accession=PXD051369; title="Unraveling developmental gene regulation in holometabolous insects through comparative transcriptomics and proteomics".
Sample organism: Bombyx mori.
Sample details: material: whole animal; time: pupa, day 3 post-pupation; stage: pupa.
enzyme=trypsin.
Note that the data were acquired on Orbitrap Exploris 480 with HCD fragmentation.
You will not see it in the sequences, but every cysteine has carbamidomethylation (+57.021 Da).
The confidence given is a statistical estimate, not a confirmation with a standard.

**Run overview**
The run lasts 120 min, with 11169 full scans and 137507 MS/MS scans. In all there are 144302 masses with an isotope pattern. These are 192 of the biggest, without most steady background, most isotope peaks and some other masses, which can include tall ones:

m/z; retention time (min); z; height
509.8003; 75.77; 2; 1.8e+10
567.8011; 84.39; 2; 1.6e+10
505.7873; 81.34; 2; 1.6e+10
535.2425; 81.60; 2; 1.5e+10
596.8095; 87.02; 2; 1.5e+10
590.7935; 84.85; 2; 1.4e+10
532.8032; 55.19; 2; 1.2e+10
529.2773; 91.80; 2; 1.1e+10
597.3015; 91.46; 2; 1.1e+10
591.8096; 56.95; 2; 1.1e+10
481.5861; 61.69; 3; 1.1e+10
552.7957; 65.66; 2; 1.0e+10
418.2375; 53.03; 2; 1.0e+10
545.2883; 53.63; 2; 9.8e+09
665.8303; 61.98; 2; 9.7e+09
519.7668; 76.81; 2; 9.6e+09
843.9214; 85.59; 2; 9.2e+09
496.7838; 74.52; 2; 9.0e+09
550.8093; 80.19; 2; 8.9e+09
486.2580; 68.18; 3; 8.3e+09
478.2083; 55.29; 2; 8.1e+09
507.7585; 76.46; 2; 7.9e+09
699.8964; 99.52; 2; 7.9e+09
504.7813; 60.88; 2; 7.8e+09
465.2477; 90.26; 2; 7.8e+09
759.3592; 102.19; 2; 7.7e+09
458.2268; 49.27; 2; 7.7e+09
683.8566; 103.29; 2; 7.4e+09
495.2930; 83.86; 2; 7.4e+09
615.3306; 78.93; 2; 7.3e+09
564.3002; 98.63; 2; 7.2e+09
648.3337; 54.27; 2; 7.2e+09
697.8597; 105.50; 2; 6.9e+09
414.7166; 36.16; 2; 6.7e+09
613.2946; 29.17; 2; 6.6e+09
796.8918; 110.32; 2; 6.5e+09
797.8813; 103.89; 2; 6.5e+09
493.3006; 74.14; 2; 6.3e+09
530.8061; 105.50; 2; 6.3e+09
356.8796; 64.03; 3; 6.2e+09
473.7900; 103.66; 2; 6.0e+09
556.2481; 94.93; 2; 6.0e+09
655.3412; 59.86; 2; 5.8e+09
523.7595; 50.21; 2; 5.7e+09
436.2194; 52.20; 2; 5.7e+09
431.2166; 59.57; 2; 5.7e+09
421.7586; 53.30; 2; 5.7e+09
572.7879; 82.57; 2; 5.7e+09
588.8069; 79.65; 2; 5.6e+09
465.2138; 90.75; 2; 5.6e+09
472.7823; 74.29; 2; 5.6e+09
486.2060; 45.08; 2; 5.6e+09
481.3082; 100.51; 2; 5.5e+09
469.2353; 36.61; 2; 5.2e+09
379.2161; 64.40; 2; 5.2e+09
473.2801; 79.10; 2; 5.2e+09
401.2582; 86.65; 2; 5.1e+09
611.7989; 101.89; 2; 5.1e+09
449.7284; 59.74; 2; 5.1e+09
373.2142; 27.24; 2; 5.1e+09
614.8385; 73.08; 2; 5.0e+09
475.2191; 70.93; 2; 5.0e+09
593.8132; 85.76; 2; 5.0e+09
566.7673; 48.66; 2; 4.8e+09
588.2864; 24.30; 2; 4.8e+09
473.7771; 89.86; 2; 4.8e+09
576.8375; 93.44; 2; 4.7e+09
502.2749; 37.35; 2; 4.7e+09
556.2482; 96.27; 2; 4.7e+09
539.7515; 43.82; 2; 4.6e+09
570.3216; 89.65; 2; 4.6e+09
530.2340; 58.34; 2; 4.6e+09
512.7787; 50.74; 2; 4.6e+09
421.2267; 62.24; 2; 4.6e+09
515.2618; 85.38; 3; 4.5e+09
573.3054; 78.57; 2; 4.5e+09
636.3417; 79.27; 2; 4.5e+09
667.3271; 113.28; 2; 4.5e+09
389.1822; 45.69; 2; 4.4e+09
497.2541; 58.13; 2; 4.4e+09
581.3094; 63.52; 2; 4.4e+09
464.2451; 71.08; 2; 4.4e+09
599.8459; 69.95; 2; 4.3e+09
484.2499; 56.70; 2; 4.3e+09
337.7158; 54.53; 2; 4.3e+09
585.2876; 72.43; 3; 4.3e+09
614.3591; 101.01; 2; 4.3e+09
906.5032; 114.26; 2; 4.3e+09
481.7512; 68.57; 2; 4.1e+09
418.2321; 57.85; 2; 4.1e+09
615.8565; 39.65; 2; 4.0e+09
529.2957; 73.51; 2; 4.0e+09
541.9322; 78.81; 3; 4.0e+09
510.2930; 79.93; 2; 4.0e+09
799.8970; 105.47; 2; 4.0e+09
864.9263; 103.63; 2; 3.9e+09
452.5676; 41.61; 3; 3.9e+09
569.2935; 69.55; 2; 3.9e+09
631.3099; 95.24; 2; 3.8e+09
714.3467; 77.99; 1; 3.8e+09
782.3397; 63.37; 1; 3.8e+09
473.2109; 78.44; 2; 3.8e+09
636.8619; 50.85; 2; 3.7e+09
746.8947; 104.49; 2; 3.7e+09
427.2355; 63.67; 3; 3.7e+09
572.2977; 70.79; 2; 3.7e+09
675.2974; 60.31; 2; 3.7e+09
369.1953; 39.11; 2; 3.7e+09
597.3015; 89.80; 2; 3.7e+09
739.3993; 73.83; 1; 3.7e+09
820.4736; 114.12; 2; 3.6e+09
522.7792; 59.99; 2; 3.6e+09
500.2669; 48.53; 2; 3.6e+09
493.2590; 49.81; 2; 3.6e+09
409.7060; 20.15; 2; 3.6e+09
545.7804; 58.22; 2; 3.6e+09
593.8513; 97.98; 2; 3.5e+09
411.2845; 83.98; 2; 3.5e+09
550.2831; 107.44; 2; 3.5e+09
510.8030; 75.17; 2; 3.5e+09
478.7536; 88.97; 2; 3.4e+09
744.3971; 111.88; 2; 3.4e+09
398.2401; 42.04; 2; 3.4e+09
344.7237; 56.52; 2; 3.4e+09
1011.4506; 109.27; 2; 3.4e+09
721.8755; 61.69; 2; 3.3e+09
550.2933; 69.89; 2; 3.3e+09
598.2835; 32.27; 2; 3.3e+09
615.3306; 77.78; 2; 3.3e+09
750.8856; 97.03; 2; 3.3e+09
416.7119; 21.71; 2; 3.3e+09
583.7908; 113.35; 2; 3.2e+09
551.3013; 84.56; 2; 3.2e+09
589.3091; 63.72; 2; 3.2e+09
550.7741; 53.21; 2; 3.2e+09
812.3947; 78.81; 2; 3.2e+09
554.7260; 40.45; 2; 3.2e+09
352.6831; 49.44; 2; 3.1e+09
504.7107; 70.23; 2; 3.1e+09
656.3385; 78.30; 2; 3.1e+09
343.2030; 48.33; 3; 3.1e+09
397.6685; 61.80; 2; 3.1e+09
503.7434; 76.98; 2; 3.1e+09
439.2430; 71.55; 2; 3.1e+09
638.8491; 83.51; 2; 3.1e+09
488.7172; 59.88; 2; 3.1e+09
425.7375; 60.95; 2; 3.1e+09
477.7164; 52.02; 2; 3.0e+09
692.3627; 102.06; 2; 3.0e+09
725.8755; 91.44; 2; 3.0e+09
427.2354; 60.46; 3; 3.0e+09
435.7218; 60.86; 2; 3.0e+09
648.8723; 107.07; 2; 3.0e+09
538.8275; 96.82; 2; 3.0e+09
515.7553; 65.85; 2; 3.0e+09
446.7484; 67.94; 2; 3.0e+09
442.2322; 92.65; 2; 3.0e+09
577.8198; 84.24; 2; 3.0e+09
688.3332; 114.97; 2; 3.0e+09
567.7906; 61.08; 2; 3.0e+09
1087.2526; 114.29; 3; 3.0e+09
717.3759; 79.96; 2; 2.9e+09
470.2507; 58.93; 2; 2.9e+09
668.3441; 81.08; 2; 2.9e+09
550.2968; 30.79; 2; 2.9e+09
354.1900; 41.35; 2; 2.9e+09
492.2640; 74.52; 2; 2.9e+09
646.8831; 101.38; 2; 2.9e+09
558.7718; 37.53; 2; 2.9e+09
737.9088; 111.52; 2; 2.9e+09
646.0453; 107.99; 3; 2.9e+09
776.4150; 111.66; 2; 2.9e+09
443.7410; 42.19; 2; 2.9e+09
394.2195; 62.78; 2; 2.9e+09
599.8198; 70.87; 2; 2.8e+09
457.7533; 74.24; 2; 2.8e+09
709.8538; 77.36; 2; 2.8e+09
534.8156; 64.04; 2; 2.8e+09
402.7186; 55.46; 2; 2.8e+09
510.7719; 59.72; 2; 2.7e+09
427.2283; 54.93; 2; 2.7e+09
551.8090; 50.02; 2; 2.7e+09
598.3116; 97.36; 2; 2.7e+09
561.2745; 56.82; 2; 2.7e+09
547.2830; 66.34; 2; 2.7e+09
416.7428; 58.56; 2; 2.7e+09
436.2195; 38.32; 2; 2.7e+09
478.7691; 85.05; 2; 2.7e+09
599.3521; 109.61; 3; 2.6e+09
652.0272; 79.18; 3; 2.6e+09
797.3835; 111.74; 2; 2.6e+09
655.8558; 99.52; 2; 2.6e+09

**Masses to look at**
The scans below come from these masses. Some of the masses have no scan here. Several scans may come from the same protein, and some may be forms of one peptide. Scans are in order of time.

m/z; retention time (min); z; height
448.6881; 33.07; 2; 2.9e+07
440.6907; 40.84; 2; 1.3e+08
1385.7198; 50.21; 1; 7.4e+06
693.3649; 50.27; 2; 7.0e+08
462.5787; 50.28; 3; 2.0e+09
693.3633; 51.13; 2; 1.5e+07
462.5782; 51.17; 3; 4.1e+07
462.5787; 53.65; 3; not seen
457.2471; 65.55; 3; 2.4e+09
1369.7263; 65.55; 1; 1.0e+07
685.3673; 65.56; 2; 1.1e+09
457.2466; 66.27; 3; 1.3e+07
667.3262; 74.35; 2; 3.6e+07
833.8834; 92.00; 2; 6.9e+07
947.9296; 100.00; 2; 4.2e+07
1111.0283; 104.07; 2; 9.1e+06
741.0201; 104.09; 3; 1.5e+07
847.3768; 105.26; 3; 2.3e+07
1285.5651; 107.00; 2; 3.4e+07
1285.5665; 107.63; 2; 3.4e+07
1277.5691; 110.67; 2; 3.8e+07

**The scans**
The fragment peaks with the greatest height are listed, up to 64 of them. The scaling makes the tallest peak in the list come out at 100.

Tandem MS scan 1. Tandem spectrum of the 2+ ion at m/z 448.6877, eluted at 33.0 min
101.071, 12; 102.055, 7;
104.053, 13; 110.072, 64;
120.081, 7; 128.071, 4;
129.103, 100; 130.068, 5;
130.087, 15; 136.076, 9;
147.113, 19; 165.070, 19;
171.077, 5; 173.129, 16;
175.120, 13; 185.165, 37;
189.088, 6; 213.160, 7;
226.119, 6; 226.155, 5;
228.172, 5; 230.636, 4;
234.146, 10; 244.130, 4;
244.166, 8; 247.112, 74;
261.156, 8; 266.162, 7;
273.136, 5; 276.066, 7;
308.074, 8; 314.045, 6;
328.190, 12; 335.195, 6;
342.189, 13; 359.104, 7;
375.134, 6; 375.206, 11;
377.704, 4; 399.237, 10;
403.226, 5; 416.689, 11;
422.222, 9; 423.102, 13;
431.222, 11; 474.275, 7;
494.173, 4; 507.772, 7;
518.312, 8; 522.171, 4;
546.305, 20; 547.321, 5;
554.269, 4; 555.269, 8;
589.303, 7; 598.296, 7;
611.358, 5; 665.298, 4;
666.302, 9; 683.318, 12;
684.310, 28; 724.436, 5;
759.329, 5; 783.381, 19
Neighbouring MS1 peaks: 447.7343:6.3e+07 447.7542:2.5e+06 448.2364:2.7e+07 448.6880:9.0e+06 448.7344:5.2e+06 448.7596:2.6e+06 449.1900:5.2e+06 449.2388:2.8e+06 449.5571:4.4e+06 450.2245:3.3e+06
Possible sequences:
- M(ox)CDVKPM - 0.95
Annotated peaks:
247.112,y(2)
104.053,imm M
423.102,b(3)
683.318,b(6)-CH4SO
416.689,parent-CH4SO^2
375.206,y(3)
308.074,b(2)
589.303,y(5)
474.275,y(4)
359.104,b(3)-CH4SO
494.173,a(4)
522.171,b(4)

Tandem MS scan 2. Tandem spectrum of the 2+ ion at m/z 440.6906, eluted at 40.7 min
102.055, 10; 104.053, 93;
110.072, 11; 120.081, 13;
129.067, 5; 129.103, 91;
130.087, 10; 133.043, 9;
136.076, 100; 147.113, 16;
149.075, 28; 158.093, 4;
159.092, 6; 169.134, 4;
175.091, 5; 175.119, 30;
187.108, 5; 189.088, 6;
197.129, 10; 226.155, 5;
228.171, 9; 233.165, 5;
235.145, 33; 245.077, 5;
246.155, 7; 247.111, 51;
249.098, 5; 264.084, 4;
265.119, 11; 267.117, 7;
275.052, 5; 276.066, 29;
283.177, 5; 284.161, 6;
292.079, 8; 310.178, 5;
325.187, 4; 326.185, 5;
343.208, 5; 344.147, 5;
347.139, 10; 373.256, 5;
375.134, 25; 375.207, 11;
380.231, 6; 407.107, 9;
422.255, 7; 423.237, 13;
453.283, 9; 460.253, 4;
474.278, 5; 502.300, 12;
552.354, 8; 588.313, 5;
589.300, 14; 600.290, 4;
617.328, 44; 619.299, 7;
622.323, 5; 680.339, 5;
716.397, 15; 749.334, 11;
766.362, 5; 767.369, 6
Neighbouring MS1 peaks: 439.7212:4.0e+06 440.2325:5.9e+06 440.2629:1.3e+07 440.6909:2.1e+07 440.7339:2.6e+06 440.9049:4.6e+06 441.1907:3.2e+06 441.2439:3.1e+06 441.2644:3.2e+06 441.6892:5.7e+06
Compared with scan 1, this peptide measures about 15.99 Da lighter. Shared peaks include scan 1's y(2), y(3), y(4) and y(5). Shifted by that mass: scan 1's b(2) to 292.079, b(3) to 407.107.
Possible sequences:
- MCDVKPM - 0.70
Annotated peaks:
104.053,imm M
247.111,y(2)
375.134,int CDV
589.300,y(5)
375.207,y(3)
749.334,y(6)
407.107,b(3)
133.043,imm C(cam)
292.079,b(2)
474.278,y(4)
264.084,a(2)

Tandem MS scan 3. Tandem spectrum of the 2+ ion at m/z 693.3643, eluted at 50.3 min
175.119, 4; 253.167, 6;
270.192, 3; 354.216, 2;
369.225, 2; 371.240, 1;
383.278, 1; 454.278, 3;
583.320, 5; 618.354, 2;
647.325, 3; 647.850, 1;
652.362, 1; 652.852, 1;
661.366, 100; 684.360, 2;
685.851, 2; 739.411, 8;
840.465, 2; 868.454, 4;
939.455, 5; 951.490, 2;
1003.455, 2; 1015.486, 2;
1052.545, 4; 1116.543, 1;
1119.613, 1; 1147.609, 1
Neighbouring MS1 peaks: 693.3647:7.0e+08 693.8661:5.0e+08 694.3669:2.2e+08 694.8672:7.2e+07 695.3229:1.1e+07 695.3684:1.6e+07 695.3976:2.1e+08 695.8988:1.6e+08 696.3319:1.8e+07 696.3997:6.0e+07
Possible sequences:
- IRLPSGDEM(ox)PVR - 0.99
Annotated peaks:
661.366,parent-CH4SO^2
739.411,b(7)
253.167,b(2)-NH3
939.455,y(9)-CH4SO
583.320,y(5)-CH4SO
175.119,y(1)
868.454,b(8)
1052.545,y(10)-CH4SO
454.278,y(4)-CH4SO
270.192,b(2)
647.325,y(5)
1003.455,y(9)
1015.486,b(9)
354.216,y(3)-NH3
684.360,parent-H2O^2
951.490,b(9)-CH4SO
1147.609,b(11)-CH4SO
1116.543,y(10)
383.278,b(3)
371.240,y(3)

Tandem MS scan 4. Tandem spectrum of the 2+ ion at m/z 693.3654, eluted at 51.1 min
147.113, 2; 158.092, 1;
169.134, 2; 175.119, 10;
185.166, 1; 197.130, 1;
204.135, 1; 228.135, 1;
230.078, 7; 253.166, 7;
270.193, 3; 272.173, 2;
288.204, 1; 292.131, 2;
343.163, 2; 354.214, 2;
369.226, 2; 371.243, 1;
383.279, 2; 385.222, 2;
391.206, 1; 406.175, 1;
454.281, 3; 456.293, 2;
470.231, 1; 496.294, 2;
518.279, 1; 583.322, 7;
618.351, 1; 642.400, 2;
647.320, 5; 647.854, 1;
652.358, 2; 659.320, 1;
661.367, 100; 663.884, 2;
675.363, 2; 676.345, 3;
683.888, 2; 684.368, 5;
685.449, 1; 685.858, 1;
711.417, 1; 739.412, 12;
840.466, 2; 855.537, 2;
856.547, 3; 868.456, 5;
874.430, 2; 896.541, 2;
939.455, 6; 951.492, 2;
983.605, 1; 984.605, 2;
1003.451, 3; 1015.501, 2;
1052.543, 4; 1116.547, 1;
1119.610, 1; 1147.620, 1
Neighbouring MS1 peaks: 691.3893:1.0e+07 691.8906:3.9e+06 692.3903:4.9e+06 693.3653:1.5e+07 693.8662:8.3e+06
The same precursor as scan 3. The peaks in common include that scan's b(7), b(8), b(9), y(1), y(3), y(5), y(9) and y(10).
Possible sequences:
- IRLPSGDEM(ox)PVR - 0.99
Annotated peaks:
661.367,parent-CH4SO^2
739.412,b(7)
175.119,y(1)
253.166,b(2)-NH3
583.322,y(5)-CH4SO
939.455,y(9)-CH4SO
684.368,parent-H2O^2
647.320,y(5)
868.456,b(8)
1052.543,y(10)-CH4SO
270.193,b(2)
454.281,y(4)-CH4SO
1003.451,y(9)
354.214,y(3)-NH3
1015.501,b(9)
383.279,b(3)
840.466,a(8)
951.492,b(9)-CH4SO
371.243,y(3)
518.279,y(4)
158.092,y(1)-NH3
1147.620,b(11)-CH4SO
1116.547,y(10)
711.417,a(7)

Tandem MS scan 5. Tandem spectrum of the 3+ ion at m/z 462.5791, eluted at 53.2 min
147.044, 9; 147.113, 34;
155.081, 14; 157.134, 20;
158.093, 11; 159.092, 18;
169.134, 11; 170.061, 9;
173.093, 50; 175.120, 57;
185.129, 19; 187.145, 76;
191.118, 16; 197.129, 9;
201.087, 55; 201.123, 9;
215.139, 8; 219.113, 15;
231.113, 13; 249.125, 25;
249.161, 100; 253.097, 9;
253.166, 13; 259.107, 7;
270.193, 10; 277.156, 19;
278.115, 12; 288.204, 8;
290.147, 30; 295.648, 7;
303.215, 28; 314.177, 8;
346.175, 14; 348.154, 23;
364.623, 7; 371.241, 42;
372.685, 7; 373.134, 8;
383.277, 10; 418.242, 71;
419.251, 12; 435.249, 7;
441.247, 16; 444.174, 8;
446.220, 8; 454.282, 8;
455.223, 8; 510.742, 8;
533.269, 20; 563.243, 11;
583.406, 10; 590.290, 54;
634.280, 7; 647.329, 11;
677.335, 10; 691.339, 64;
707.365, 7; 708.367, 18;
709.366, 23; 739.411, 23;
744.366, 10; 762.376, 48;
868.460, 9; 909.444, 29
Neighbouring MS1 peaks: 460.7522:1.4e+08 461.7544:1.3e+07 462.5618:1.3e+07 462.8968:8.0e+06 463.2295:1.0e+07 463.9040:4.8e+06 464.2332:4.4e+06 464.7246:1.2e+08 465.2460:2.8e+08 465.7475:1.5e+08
Same neutral mass as scan 4, at another charge, but 2 min later. Shared peaks include that scan's b(2), b(3), b(7), b(8), y(1), y(3) and y(5).
Possible sequences:
- IRLPSGDEM(ox)PVR - 0.90
Annotated peaks:
175.120,y(1)
371.241,y(3)
739.411,b(7)
441.247,parent-CH4SO^3
253.166,b(2)-NH3
158.093,y(1)-NH3
647.329,y(5)
270.193,b(2)
383.277,b(3)
868.460,b(8)
454.282,y(4)-CH4SO

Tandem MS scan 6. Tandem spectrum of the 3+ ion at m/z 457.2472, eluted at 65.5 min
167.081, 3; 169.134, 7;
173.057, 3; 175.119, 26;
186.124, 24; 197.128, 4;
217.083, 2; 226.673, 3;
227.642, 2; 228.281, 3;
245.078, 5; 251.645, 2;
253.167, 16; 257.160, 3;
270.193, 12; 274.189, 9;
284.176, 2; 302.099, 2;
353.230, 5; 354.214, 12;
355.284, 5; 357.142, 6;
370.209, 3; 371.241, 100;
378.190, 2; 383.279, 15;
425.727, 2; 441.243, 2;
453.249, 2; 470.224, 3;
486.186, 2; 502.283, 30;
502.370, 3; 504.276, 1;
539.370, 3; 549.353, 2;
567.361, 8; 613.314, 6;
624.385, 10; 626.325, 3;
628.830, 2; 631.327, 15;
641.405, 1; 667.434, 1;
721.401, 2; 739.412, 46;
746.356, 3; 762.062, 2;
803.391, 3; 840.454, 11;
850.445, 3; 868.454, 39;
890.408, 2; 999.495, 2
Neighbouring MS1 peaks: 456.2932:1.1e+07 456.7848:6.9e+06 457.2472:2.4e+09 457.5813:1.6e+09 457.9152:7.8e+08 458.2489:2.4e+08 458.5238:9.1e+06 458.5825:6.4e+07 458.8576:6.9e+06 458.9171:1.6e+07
Relative to scan 3, the neutral mass is about 15.99 Da lighter. Recurring here: that scan's b(2), b(3), b(7), b(8), y(1) and y(3). Shifted by that mass: scan 3's b(9) to 999.495, y(5) to 631.327.
Possible sequences:
- IRLPSGDEMPVR - 0.99
Annotated peaks:
371.241,y(3)
739.412,b(7)
868.454,b(8)
502.283,y(4)
175.119,y(1)
186.124,y(3)^2
253.167,b(2)-NH3
631.327,y(5)
383.279,b(3)
270.193,b(2)
354.214,y(3)-NH3
840.454,a(8)
624.385,b(6)
274.189,y(2)
567.361,b(5)
169.134,int PV-CO
613.314,y(5)-H2O
357.142,int PSGD
353.230,y(3)-H2O
245.078,int DE
355.284,a(3)
197.128,int PV
539.370,a(5)
173.057,int GD
850.445,b(8)-H2O
257.160,y(2)-NH3
370.209,b(7)^2
746.356,y(6)
217.083,int DE-CO
549.353,b(5)-H2O
721.401,b(7)-H2O
425.727,b(8)-H2O^2
999.495,b(9)
302.099,int GDE
890.408,y(8)
486.186,int PSGDE
251.645,y(4)^2
628.830,y(11)^2

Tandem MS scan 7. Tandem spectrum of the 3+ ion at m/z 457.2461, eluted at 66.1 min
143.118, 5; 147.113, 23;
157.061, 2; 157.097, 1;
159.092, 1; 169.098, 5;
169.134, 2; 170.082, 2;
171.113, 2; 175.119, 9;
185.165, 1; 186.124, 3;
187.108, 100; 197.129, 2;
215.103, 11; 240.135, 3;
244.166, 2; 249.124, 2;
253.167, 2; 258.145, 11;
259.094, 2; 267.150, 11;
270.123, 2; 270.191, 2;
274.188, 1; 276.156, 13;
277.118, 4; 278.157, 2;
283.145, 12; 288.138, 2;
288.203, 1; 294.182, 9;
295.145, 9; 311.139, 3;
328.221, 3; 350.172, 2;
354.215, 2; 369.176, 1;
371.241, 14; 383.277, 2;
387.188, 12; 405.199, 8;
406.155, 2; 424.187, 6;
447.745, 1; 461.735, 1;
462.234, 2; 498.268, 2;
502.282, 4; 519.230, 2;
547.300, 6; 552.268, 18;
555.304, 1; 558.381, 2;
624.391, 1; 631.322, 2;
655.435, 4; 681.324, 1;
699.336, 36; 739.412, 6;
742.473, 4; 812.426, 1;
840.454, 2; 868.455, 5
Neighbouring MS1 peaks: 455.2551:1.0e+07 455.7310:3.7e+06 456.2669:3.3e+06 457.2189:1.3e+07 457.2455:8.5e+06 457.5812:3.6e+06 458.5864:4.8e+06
The same precursor as scan 6. The peaks in common include scan 6's b(7), b(8), y(1), y(2), y(3), y(3)^2, y(4) and y(5).
Possible sequences:
- IRLPSGDEMPVR - 0.90
Annotated peaks:
371.241,y(3)
175.119,y(1)
739.412,b(7)
868.455,b(8)
502.282,y(4)
186.124,y(3)^2
354.215,y(3)-NH3
383.277,b(3)
840.454,a(8)
253.167,b(2)-NH3
631.322,y(5)
270.191,b(2)
274.188,y(2)

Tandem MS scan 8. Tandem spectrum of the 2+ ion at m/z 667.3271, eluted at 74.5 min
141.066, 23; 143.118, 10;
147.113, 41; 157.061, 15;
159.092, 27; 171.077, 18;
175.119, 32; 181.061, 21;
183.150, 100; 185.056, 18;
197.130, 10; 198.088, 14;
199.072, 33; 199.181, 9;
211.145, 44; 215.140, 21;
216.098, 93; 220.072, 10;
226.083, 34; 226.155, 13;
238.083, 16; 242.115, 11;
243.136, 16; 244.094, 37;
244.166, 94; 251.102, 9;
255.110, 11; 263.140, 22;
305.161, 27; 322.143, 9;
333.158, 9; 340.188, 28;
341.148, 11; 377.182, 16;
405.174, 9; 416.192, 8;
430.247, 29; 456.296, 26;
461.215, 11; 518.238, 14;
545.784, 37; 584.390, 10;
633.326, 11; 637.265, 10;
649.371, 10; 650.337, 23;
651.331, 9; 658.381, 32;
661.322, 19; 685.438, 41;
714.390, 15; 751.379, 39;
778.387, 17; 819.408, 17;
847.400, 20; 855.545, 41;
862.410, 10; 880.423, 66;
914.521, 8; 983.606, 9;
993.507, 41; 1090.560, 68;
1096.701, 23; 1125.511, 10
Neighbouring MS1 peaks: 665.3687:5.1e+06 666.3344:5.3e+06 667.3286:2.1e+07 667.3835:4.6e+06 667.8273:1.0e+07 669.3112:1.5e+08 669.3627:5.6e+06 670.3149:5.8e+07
Possible sequences:
- NEPLETGYWPK - 0.99
Annotated peaks:
183.150,int PL-CO
244.166,y(2)
216.098,a(2)
1090.560,y(9)
880.423,y(7)
211.145,int PL
993.507,y(8)
147.113,y(1)
751.379,y(6)
244.094,b(2)
545.784,y(9)^2
226.083,b(2)-H2O
430.247,y(3)
340.188,int EPL
159.092,imm W
650.337,y(5)
215.140,int LE-CO
661.322,int PLETGY
243.136,int LE
226.155,y(2)-H2O
341.148,b(3)
862.410,y(7)-H2O
322.143,int TGY

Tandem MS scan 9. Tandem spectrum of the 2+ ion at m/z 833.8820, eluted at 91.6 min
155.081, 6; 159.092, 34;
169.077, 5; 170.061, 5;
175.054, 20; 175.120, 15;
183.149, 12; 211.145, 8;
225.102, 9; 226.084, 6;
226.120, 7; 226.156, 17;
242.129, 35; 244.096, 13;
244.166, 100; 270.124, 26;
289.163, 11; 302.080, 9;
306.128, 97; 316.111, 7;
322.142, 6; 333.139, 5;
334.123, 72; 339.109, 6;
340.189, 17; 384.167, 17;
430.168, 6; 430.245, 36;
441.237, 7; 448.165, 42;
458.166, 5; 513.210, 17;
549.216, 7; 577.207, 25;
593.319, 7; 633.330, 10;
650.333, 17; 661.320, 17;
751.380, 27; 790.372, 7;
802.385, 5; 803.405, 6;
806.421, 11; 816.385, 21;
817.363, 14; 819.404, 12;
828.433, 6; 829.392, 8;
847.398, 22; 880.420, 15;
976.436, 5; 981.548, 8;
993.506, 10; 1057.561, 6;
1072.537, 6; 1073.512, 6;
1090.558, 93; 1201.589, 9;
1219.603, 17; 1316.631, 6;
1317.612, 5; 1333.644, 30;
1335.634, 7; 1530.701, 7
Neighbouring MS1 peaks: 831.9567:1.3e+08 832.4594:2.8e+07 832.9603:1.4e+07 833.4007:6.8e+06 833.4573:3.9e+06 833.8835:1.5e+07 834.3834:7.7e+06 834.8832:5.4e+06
Against scan 8, the neutral mass is about 333.11 Da heavier. Shared peaks include that scan's y(2), y(3), y(5), y(6), y(7), y(8) and y(9). Moved by the same mass: scan 8's b(2) to 577.207 (b(4) here).
Possible sequences:
- M(ox)WNEPLETGYWPK - 0.90
- MW(ox)NEPLETGYWPK - 0.10
Annotated peaks (top candidate):
244.166,y(2)
306.128,a(2)
1090.558,y(9)
334.123,b(2)
448.165,b(3)
430.245,y(3)
159.092,imm W
1333.644,y(11)
751.380,y(6)
270.124,b(2)-CH4SO
577.207,b(4)
226.156,y(2)-H2O
340.189,int EPL
513.210,b(4)-CH4SO
1219.603,y(10)
384.167,b(3)-CH4SO
650.333,y(5)
661.320,int PLETGY
880.420,y(7)
183.149,int PL-CO
993.506,y(8)
1201.589,y(10)-H2O
211.145,int PL
441.237,int PLET
316.111,b(2)-H2O
549.216,a(4)
322.142,int TGY
1316.631,y(11)-NH3
1072.537,y(9)-H2O

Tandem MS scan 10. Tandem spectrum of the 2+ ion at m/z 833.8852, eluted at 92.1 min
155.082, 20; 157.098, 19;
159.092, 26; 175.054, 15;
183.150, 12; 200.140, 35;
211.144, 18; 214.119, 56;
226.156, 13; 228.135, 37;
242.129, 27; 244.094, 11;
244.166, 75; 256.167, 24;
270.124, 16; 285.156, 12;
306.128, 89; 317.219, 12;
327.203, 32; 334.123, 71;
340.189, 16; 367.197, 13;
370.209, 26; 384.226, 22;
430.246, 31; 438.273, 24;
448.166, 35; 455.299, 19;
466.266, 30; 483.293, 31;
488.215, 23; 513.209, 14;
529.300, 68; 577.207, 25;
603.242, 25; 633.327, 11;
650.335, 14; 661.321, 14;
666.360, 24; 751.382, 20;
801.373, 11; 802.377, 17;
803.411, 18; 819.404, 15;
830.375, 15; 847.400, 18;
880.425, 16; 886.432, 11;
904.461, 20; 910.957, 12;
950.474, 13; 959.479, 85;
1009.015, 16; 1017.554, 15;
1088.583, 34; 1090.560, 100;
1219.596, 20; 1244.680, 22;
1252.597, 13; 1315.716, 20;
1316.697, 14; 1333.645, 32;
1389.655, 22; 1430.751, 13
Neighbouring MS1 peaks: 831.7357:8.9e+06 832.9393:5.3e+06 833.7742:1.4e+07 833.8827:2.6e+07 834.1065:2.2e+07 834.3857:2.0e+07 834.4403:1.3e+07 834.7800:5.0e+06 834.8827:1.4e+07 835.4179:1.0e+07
The same precursor as scan 9. Shared peaks include scan 9's y(2), y(3), y(5), y(6), y(7), y(9), y(10) and y(11).
Possible sequences:
- M(ox)WNEPLETGYWPK - 0.80
- MW(ox)NEPLETGYWPK - 0.15
Annotated peaks (top candidate):
1090.560,y(9)
306.128,a(2)
244.166,y(2)
334.123,b(2)
448.166,b(3)
1333.645,y(11)
430.246,y(3)
159.092,imm W
577.207,b(4)
751.382,y(6)
1219.596,y(10)
270.124,b(2)-CH4SO
340.189,int EPL
880.425,y(7)
650.335,y(5)
513.209,b(4)-CH4SO
661.321,int PLETGY
226.156,y(2)-H2O

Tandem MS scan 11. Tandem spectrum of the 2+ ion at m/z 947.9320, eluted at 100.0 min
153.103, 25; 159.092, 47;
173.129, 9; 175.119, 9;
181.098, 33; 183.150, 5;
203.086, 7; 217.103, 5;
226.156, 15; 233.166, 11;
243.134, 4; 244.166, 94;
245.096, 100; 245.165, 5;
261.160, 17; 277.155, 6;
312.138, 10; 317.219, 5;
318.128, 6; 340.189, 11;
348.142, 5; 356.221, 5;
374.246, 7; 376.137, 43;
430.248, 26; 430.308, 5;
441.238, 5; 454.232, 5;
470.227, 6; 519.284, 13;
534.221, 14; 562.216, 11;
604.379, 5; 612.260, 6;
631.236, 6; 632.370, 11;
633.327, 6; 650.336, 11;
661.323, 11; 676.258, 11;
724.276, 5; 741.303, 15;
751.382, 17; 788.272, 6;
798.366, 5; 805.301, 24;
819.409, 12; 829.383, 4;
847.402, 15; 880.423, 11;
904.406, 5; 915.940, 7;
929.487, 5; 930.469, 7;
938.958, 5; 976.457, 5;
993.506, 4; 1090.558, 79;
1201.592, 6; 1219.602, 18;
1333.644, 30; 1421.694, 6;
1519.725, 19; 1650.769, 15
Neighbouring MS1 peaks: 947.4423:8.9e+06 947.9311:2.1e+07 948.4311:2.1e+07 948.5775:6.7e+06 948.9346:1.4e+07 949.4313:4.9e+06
Relative to scan 9, the neutral mass is about 228.10 Da heavier. The peaks in common include scan 9's y(3), y(5), y(6), y(7), y(8), y(9), y(10) and y(11). Shifted by that mass: that scan's b(2) to 562.216 (b(4) here), b(3) to 676.258 (b(5) here), b(4) to 805.301 (b(6) here).
Possible sequences:
- PM(ox)MWNEPLETGYWPK - 0.90
- P(ox)MMWNEPLETGYWPK - 0.05
Annotated peaks (top candidate):
245.096,b(2)
244.166,y(2)
1090.558,y(9)
159.092,imm W
376.137,b(3)
181.098,b(2)-CH4SO
1333.644,y(11)
430.248,y(3)
805.301,b(6)
1519.725,y(12)
1219.602,y(10)
751.382,y(6)
741.303,b(6)-CH4SO
226.156,y(2)-H2O
1650.769,y(13)
534.221,a(4)
880.423,y(7)
661.323,int PLETGY
650.336,y(5)
562.216,b(4)
340.189,int EPL
676.258,b(5)
312.138,b(3)-CH4SO
788.272,b(6)-NH3
318.128,int MW
612.260,b(5)-CH4SO
1201.592,y(10)-H2O
217.103,a(2)
454.232,int NEPL
441.238,int PLET
348.142,a(3)
243.134,int LE
993.506,y(8)

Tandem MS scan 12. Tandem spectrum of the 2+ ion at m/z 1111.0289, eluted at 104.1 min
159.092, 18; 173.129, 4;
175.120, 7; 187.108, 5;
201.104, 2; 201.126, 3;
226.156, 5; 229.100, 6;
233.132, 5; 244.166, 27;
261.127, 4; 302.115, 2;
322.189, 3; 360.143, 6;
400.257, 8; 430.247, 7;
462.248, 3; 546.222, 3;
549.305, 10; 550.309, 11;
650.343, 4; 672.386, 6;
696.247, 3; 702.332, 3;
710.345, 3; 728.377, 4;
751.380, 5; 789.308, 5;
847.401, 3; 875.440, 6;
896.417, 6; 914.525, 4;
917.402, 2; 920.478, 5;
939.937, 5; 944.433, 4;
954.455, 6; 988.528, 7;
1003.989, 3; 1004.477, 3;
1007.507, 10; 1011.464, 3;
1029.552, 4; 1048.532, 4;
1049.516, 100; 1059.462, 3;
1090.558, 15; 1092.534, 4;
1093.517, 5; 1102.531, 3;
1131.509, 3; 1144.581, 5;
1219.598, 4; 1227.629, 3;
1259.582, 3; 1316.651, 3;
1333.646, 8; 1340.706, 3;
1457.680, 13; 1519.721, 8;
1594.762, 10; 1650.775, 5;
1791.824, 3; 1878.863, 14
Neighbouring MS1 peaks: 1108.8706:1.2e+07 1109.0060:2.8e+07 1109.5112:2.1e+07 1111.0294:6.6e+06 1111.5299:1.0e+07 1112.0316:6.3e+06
Compared with scan 8, the neutral mass is about 887.40 Da heavier. Shared peaks include that scan's y(2), y(3), y(6) and y(9). Shifted by that mass: scan 8's b(2) to 1131.509 (b(9) here).
Possible sequences:
- DVKPMMWNEPLETGYWPK - 0.99
Annotated peaks:
244.166,y(2)
159.092,imm W
1090.558,y(9)
1878.863,y(15)
1519.721,y(12)
1333.646,y(11)
430.247,y(3)
896.417,b(15)^2
360.143,int PMM
939.937,y(15)^2
226.156,y(2)-H2O
789.308,int PMMWNE
751.380,y(6)
1650.775,y(13)
187.108,a(2)
1219.598,y(10)
1003.989,y(16)^2
1102.531,parent-NH3^2
1131.509,b(9)
546.222,int PMMW
702.332,b(6)
1791.824,b(15)

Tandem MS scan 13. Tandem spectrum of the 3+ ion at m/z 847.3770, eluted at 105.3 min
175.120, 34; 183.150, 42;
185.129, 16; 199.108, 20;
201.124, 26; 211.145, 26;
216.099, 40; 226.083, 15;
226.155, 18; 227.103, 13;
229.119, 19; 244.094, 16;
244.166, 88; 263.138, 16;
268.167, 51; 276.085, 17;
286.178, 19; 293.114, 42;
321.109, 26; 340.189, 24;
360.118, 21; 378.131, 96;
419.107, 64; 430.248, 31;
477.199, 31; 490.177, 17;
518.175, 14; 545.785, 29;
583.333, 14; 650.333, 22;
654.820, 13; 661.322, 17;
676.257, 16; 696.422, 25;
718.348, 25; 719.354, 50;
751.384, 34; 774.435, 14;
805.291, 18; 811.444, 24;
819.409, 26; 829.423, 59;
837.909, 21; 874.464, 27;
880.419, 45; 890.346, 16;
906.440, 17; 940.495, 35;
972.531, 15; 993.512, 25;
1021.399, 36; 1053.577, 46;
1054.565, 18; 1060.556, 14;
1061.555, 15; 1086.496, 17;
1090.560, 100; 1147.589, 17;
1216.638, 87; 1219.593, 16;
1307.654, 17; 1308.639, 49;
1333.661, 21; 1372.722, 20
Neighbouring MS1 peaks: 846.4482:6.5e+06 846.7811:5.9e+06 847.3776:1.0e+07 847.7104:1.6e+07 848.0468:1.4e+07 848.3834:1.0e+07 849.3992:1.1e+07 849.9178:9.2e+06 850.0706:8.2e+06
Compared with scan 12, the neutral mass is about 319.07 Da heavier. Shared peaks include scan 12's y(2), y(3), y(6), y(9), y(10) and y(11). Moved by the same mass: scan 12's b(6) to 1021.399 (b(8) here).
Possible sequences:
- (fo)-MCDVKPMMWNEPLETGYWPK - 0.80
Annotated peaks:
1090.560,y(9)
244.166,y(2)
880.419,y(7)
1021.399,b(8)
751.384,y(6)
430.248,y(3)
545.785,y(9)^2
993.512,y(8)
340.189,int EPL
650.333,y(5)
1333.661,y(11)
226.155,y(2)-H2O
661.322,int PLETGY
890.346,b(7)
1219.593,y(10)

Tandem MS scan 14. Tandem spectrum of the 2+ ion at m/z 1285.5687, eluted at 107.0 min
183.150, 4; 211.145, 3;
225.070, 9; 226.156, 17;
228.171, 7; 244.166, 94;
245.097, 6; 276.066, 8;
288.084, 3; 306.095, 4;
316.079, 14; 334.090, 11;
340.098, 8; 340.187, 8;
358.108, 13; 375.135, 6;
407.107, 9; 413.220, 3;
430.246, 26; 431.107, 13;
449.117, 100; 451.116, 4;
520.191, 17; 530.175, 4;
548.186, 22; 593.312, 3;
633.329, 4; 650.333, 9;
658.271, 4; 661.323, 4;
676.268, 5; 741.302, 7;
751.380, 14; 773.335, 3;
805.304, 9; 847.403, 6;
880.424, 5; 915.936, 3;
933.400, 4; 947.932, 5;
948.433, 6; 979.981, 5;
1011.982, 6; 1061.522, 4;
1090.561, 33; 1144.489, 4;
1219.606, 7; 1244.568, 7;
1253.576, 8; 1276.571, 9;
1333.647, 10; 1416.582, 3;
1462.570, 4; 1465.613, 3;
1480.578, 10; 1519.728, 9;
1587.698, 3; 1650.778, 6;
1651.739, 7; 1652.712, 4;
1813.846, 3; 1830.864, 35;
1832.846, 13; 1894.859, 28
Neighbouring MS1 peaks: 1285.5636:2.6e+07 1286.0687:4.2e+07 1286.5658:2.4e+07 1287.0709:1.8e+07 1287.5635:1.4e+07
Against scan 11, the neutral mass is about 675.27 Da heavier. Shared peaks include scan 11's y(5), y(6), y(7), y(9), y(10), y(11), y(12) and y(13). Shifted by that mass: scan 11's b(6) to 1480.578 (b(11) here).
Possible sequences:
- (ac)-MCDVKPM(ox)MWNEPLETGYWPK - 0.75
Annotated peaks:
449.117,b(3)
244.166,y(2)
1830.864,y(15)-CH4SO
1090.561,y(9)
1894.859,y(15)
430.246,y(3)
548.186,b(4)
520.191,a(4)
226.156,y(2)-H2O
316.079,b(2)-H2O
751.380,y(6)
431.107,b(3)-H2O
334.090,b(2)
1333.647,y(11)
1480.578,b(11)
650.333,y(5)
805.304,int PM(ox)MWNE
1519.728,y(12)
1276.571,parent-H2O^2
340.187,int EPL
276.066,int CD
1253.576,parent-CH4SO^2
1219.606,y(10)
228.171,int VK
1011.982,y(16)^2
948.433,y(15)^2 isotope
1650.778,y(13)
245.097,int PM(ox)
375.135,int CDV
880.424,y(7)
979.981,y(16)-CH4SO^2
947.932,y(15)^2
183.150,int PL-CO
661.323,int PLETGY
530.175,b(4)-H2O
306.095,a(2)
1462.570,b(11)-H2O
1061.522,y(17)^2
658.271,b(5)-H2O
1416.582,b(11)-CH4SO
915.936,y(15)-CH4SO^2
413.220,y(3)-NH3
211.145,int PL
593.312,y(4)
773.335,b(6)

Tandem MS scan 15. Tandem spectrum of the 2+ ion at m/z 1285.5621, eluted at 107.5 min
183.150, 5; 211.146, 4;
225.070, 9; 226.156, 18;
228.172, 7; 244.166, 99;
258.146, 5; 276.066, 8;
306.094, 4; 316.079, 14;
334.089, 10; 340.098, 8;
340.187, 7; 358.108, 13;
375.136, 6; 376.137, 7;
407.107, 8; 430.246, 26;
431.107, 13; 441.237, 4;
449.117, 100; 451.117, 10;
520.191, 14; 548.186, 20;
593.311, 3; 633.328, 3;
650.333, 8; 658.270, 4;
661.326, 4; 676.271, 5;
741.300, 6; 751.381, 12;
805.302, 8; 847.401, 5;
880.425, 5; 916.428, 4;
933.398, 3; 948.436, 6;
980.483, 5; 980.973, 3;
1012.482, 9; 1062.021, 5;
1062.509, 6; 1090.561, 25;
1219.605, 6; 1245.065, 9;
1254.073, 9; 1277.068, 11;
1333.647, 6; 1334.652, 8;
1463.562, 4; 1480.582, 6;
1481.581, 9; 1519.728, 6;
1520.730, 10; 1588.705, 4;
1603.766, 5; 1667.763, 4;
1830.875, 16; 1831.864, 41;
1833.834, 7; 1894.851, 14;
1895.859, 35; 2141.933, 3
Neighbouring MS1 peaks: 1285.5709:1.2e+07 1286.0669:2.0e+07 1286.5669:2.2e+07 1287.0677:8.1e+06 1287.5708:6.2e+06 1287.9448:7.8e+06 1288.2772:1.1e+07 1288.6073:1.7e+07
Possible sequences:
- (ac)-MCDVKPMM(ox)WNEPLETGYWPK - 0.45
- (ac)-MCDVKPM(ox)MWNEPLETGYWPK - 0.40
Annotated peaks (top candidate):
449.117,b(3)
244.166,y(2)
430.246,y(3)
1090.561,y(9)
548.186,b(4)
226.156,y(2)-H2O
520.191,a(4)
1894.851,y(15)
316.079,b(2)-H2O
431.107,b(3)-H2O
751.381,y(6)
334.089,b(2)
1520.730,y(12) isotope
1481.581,b(11) isotope
650.333,y(5)
1334.652,y(11) isotope
805.302,int PMM(ox)WNE
276.066,int CD
340.187,int EPL
376.137,int PMM(ox)
228.172,int VK
1333.647,y(11)
1519.728,y(12)
375.136,int CDV
1480.582,b(11)
1219.605,y(10)
183.150,int PL-CO
880.425,y(7)
1463.562,b(11)-NH3
211.146,int PL
306.094,a(2)
661.326,int PLETGY
441.237,int PLET
658.270,b(5)-H2O
593.311,y(4)

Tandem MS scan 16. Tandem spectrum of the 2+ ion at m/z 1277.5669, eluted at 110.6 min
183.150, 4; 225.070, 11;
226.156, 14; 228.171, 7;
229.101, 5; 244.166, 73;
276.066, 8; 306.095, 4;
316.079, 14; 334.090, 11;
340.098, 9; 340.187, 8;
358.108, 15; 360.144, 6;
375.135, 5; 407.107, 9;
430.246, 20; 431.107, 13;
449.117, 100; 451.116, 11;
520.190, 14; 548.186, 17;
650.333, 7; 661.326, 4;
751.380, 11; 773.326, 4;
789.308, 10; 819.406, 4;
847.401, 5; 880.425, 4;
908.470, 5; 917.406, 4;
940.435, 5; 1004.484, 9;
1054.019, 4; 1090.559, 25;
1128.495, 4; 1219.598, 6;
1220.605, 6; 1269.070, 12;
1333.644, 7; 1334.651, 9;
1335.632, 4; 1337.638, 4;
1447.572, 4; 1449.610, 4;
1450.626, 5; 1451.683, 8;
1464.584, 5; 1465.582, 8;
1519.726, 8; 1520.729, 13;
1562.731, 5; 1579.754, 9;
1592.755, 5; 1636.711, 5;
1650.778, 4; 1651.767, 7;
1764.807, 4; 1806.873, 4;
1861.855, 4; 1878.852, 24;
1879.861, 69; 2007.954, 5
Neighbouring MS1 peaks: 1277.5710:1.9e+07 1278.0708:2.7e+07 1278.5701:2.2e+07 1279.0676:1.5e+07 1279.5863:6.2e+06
Compared with scan 12, the neutral mass is about 333.08 Da heavier. The peaks in common include that scan's y(3), y(6), y(9), y(10), y(11), y(12), y(13) and y(15). Moved by the same mass: that scan's b(9) to 1464.584 (b(11) here).
Possible sequences:
- (ac)-MCDVKPMMWNEPLETGYWPK - 0.80
Annotated peaks:
449.117,b(3)
244.166,y(2)
1090.559,y(9)
1878.852,y(15)
430.246,y(3)
548.186,b(4)
520.190,a(4)
316.079,b(2)-H2O
226.156,y(2)-H2O
431.107,b(3)-H2O
1520.729,y(12) isotope
751.380,y(6)
334.090,b(2)
789.308,int PMMWNE
1334.651,y(11) isotope
276.066,int CD
1465.582,b(11) isotope
1519.726,y(12)
340.187,int EPL
1651.767,y(13) isotope
228.171,int VK
1333.644,y(11)
650.333,y(5)
1220.605,y(10) isotope
1219.598,y(10)
360.144,int PMM
375.135,int CDV
229.101,int PM
1464.584,b(11)
880.425,y(7)
661.326,int PLETGY
1650.778,y(13)
306.095,a(2)

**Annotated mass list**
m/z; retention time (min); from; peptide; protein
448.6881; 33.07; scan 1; M(ox)CDVKPM; SP1
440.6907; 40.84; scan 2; MCDVKPM (uncertain); SP1, if the peptide is right
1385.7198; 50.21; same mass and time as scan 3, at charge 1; IRLPSGDEM(ox)PVR; SP1
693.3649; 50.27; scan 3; IRLPSGDEM(ox)PVR; SP1
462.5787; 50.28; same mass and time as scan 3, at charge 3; IRLPSGDEM(ox)PVR; SP1
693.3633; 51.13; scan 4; IRLPSGDEM(ox)PVR; SP1
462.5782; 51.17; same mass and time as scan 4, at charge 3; IRLPSGDEM(ox)PVR; SP1
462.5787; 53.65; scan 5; IRLPSGDEM(ox)PVR; SP1
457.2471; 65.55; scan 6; IRLPSGDEMPVR; SP1
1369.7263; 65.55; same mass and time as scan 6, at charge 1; IRLPSGDEMPVR; SP1
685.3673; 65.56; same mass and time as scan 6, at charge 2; IRLPSGDEMPVR; SP1
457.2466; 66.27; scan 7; IRLPSGDEMPVR; SP1
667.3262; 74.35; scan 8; NEPLETGYWPK; SP1
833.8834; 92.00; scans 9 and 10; M(ox)WNEPLETGYWPK (site uncertain); SP1
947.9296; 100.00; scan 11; PM(ox)MWNEPLETGYWPK (site uncertain); SP1
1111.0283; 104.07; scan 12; DVKPMMWNEPLETGYWPK; SP1
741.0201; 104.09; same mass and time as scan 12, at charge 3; DVKPMMWNEPLETGYWPK; SP1
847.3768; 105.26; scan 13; (fo)-MCDVKPMMWNEPLETGYWPK (uncertain); SP1, if the peptide is right
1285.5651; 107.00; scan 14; (ac)-MCDVKPM(ox)MWNEPLETGYWPK (uncertain); SP1, if the peptide is right
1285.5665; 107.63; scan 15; (ac)-MCDVKPMM(ox)WNEPLETGYWPK (site uncertain); SP1
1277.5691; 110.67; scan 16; (ac)-MCDVKPMMWNEPLETGYWPK (uncertain); SP1, if the peptide is right

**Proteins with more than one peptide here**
- Scans 1, 3, 4, 5, 6, 7, 8, 9, 10, 11, 12 and 15: 7 peptides of Sex-specific storage-protein 1 (SP1, P09179). These scans cover residues 288-319 of its 747 residues. Scans 2, 13, 14 and 16 may belong here too.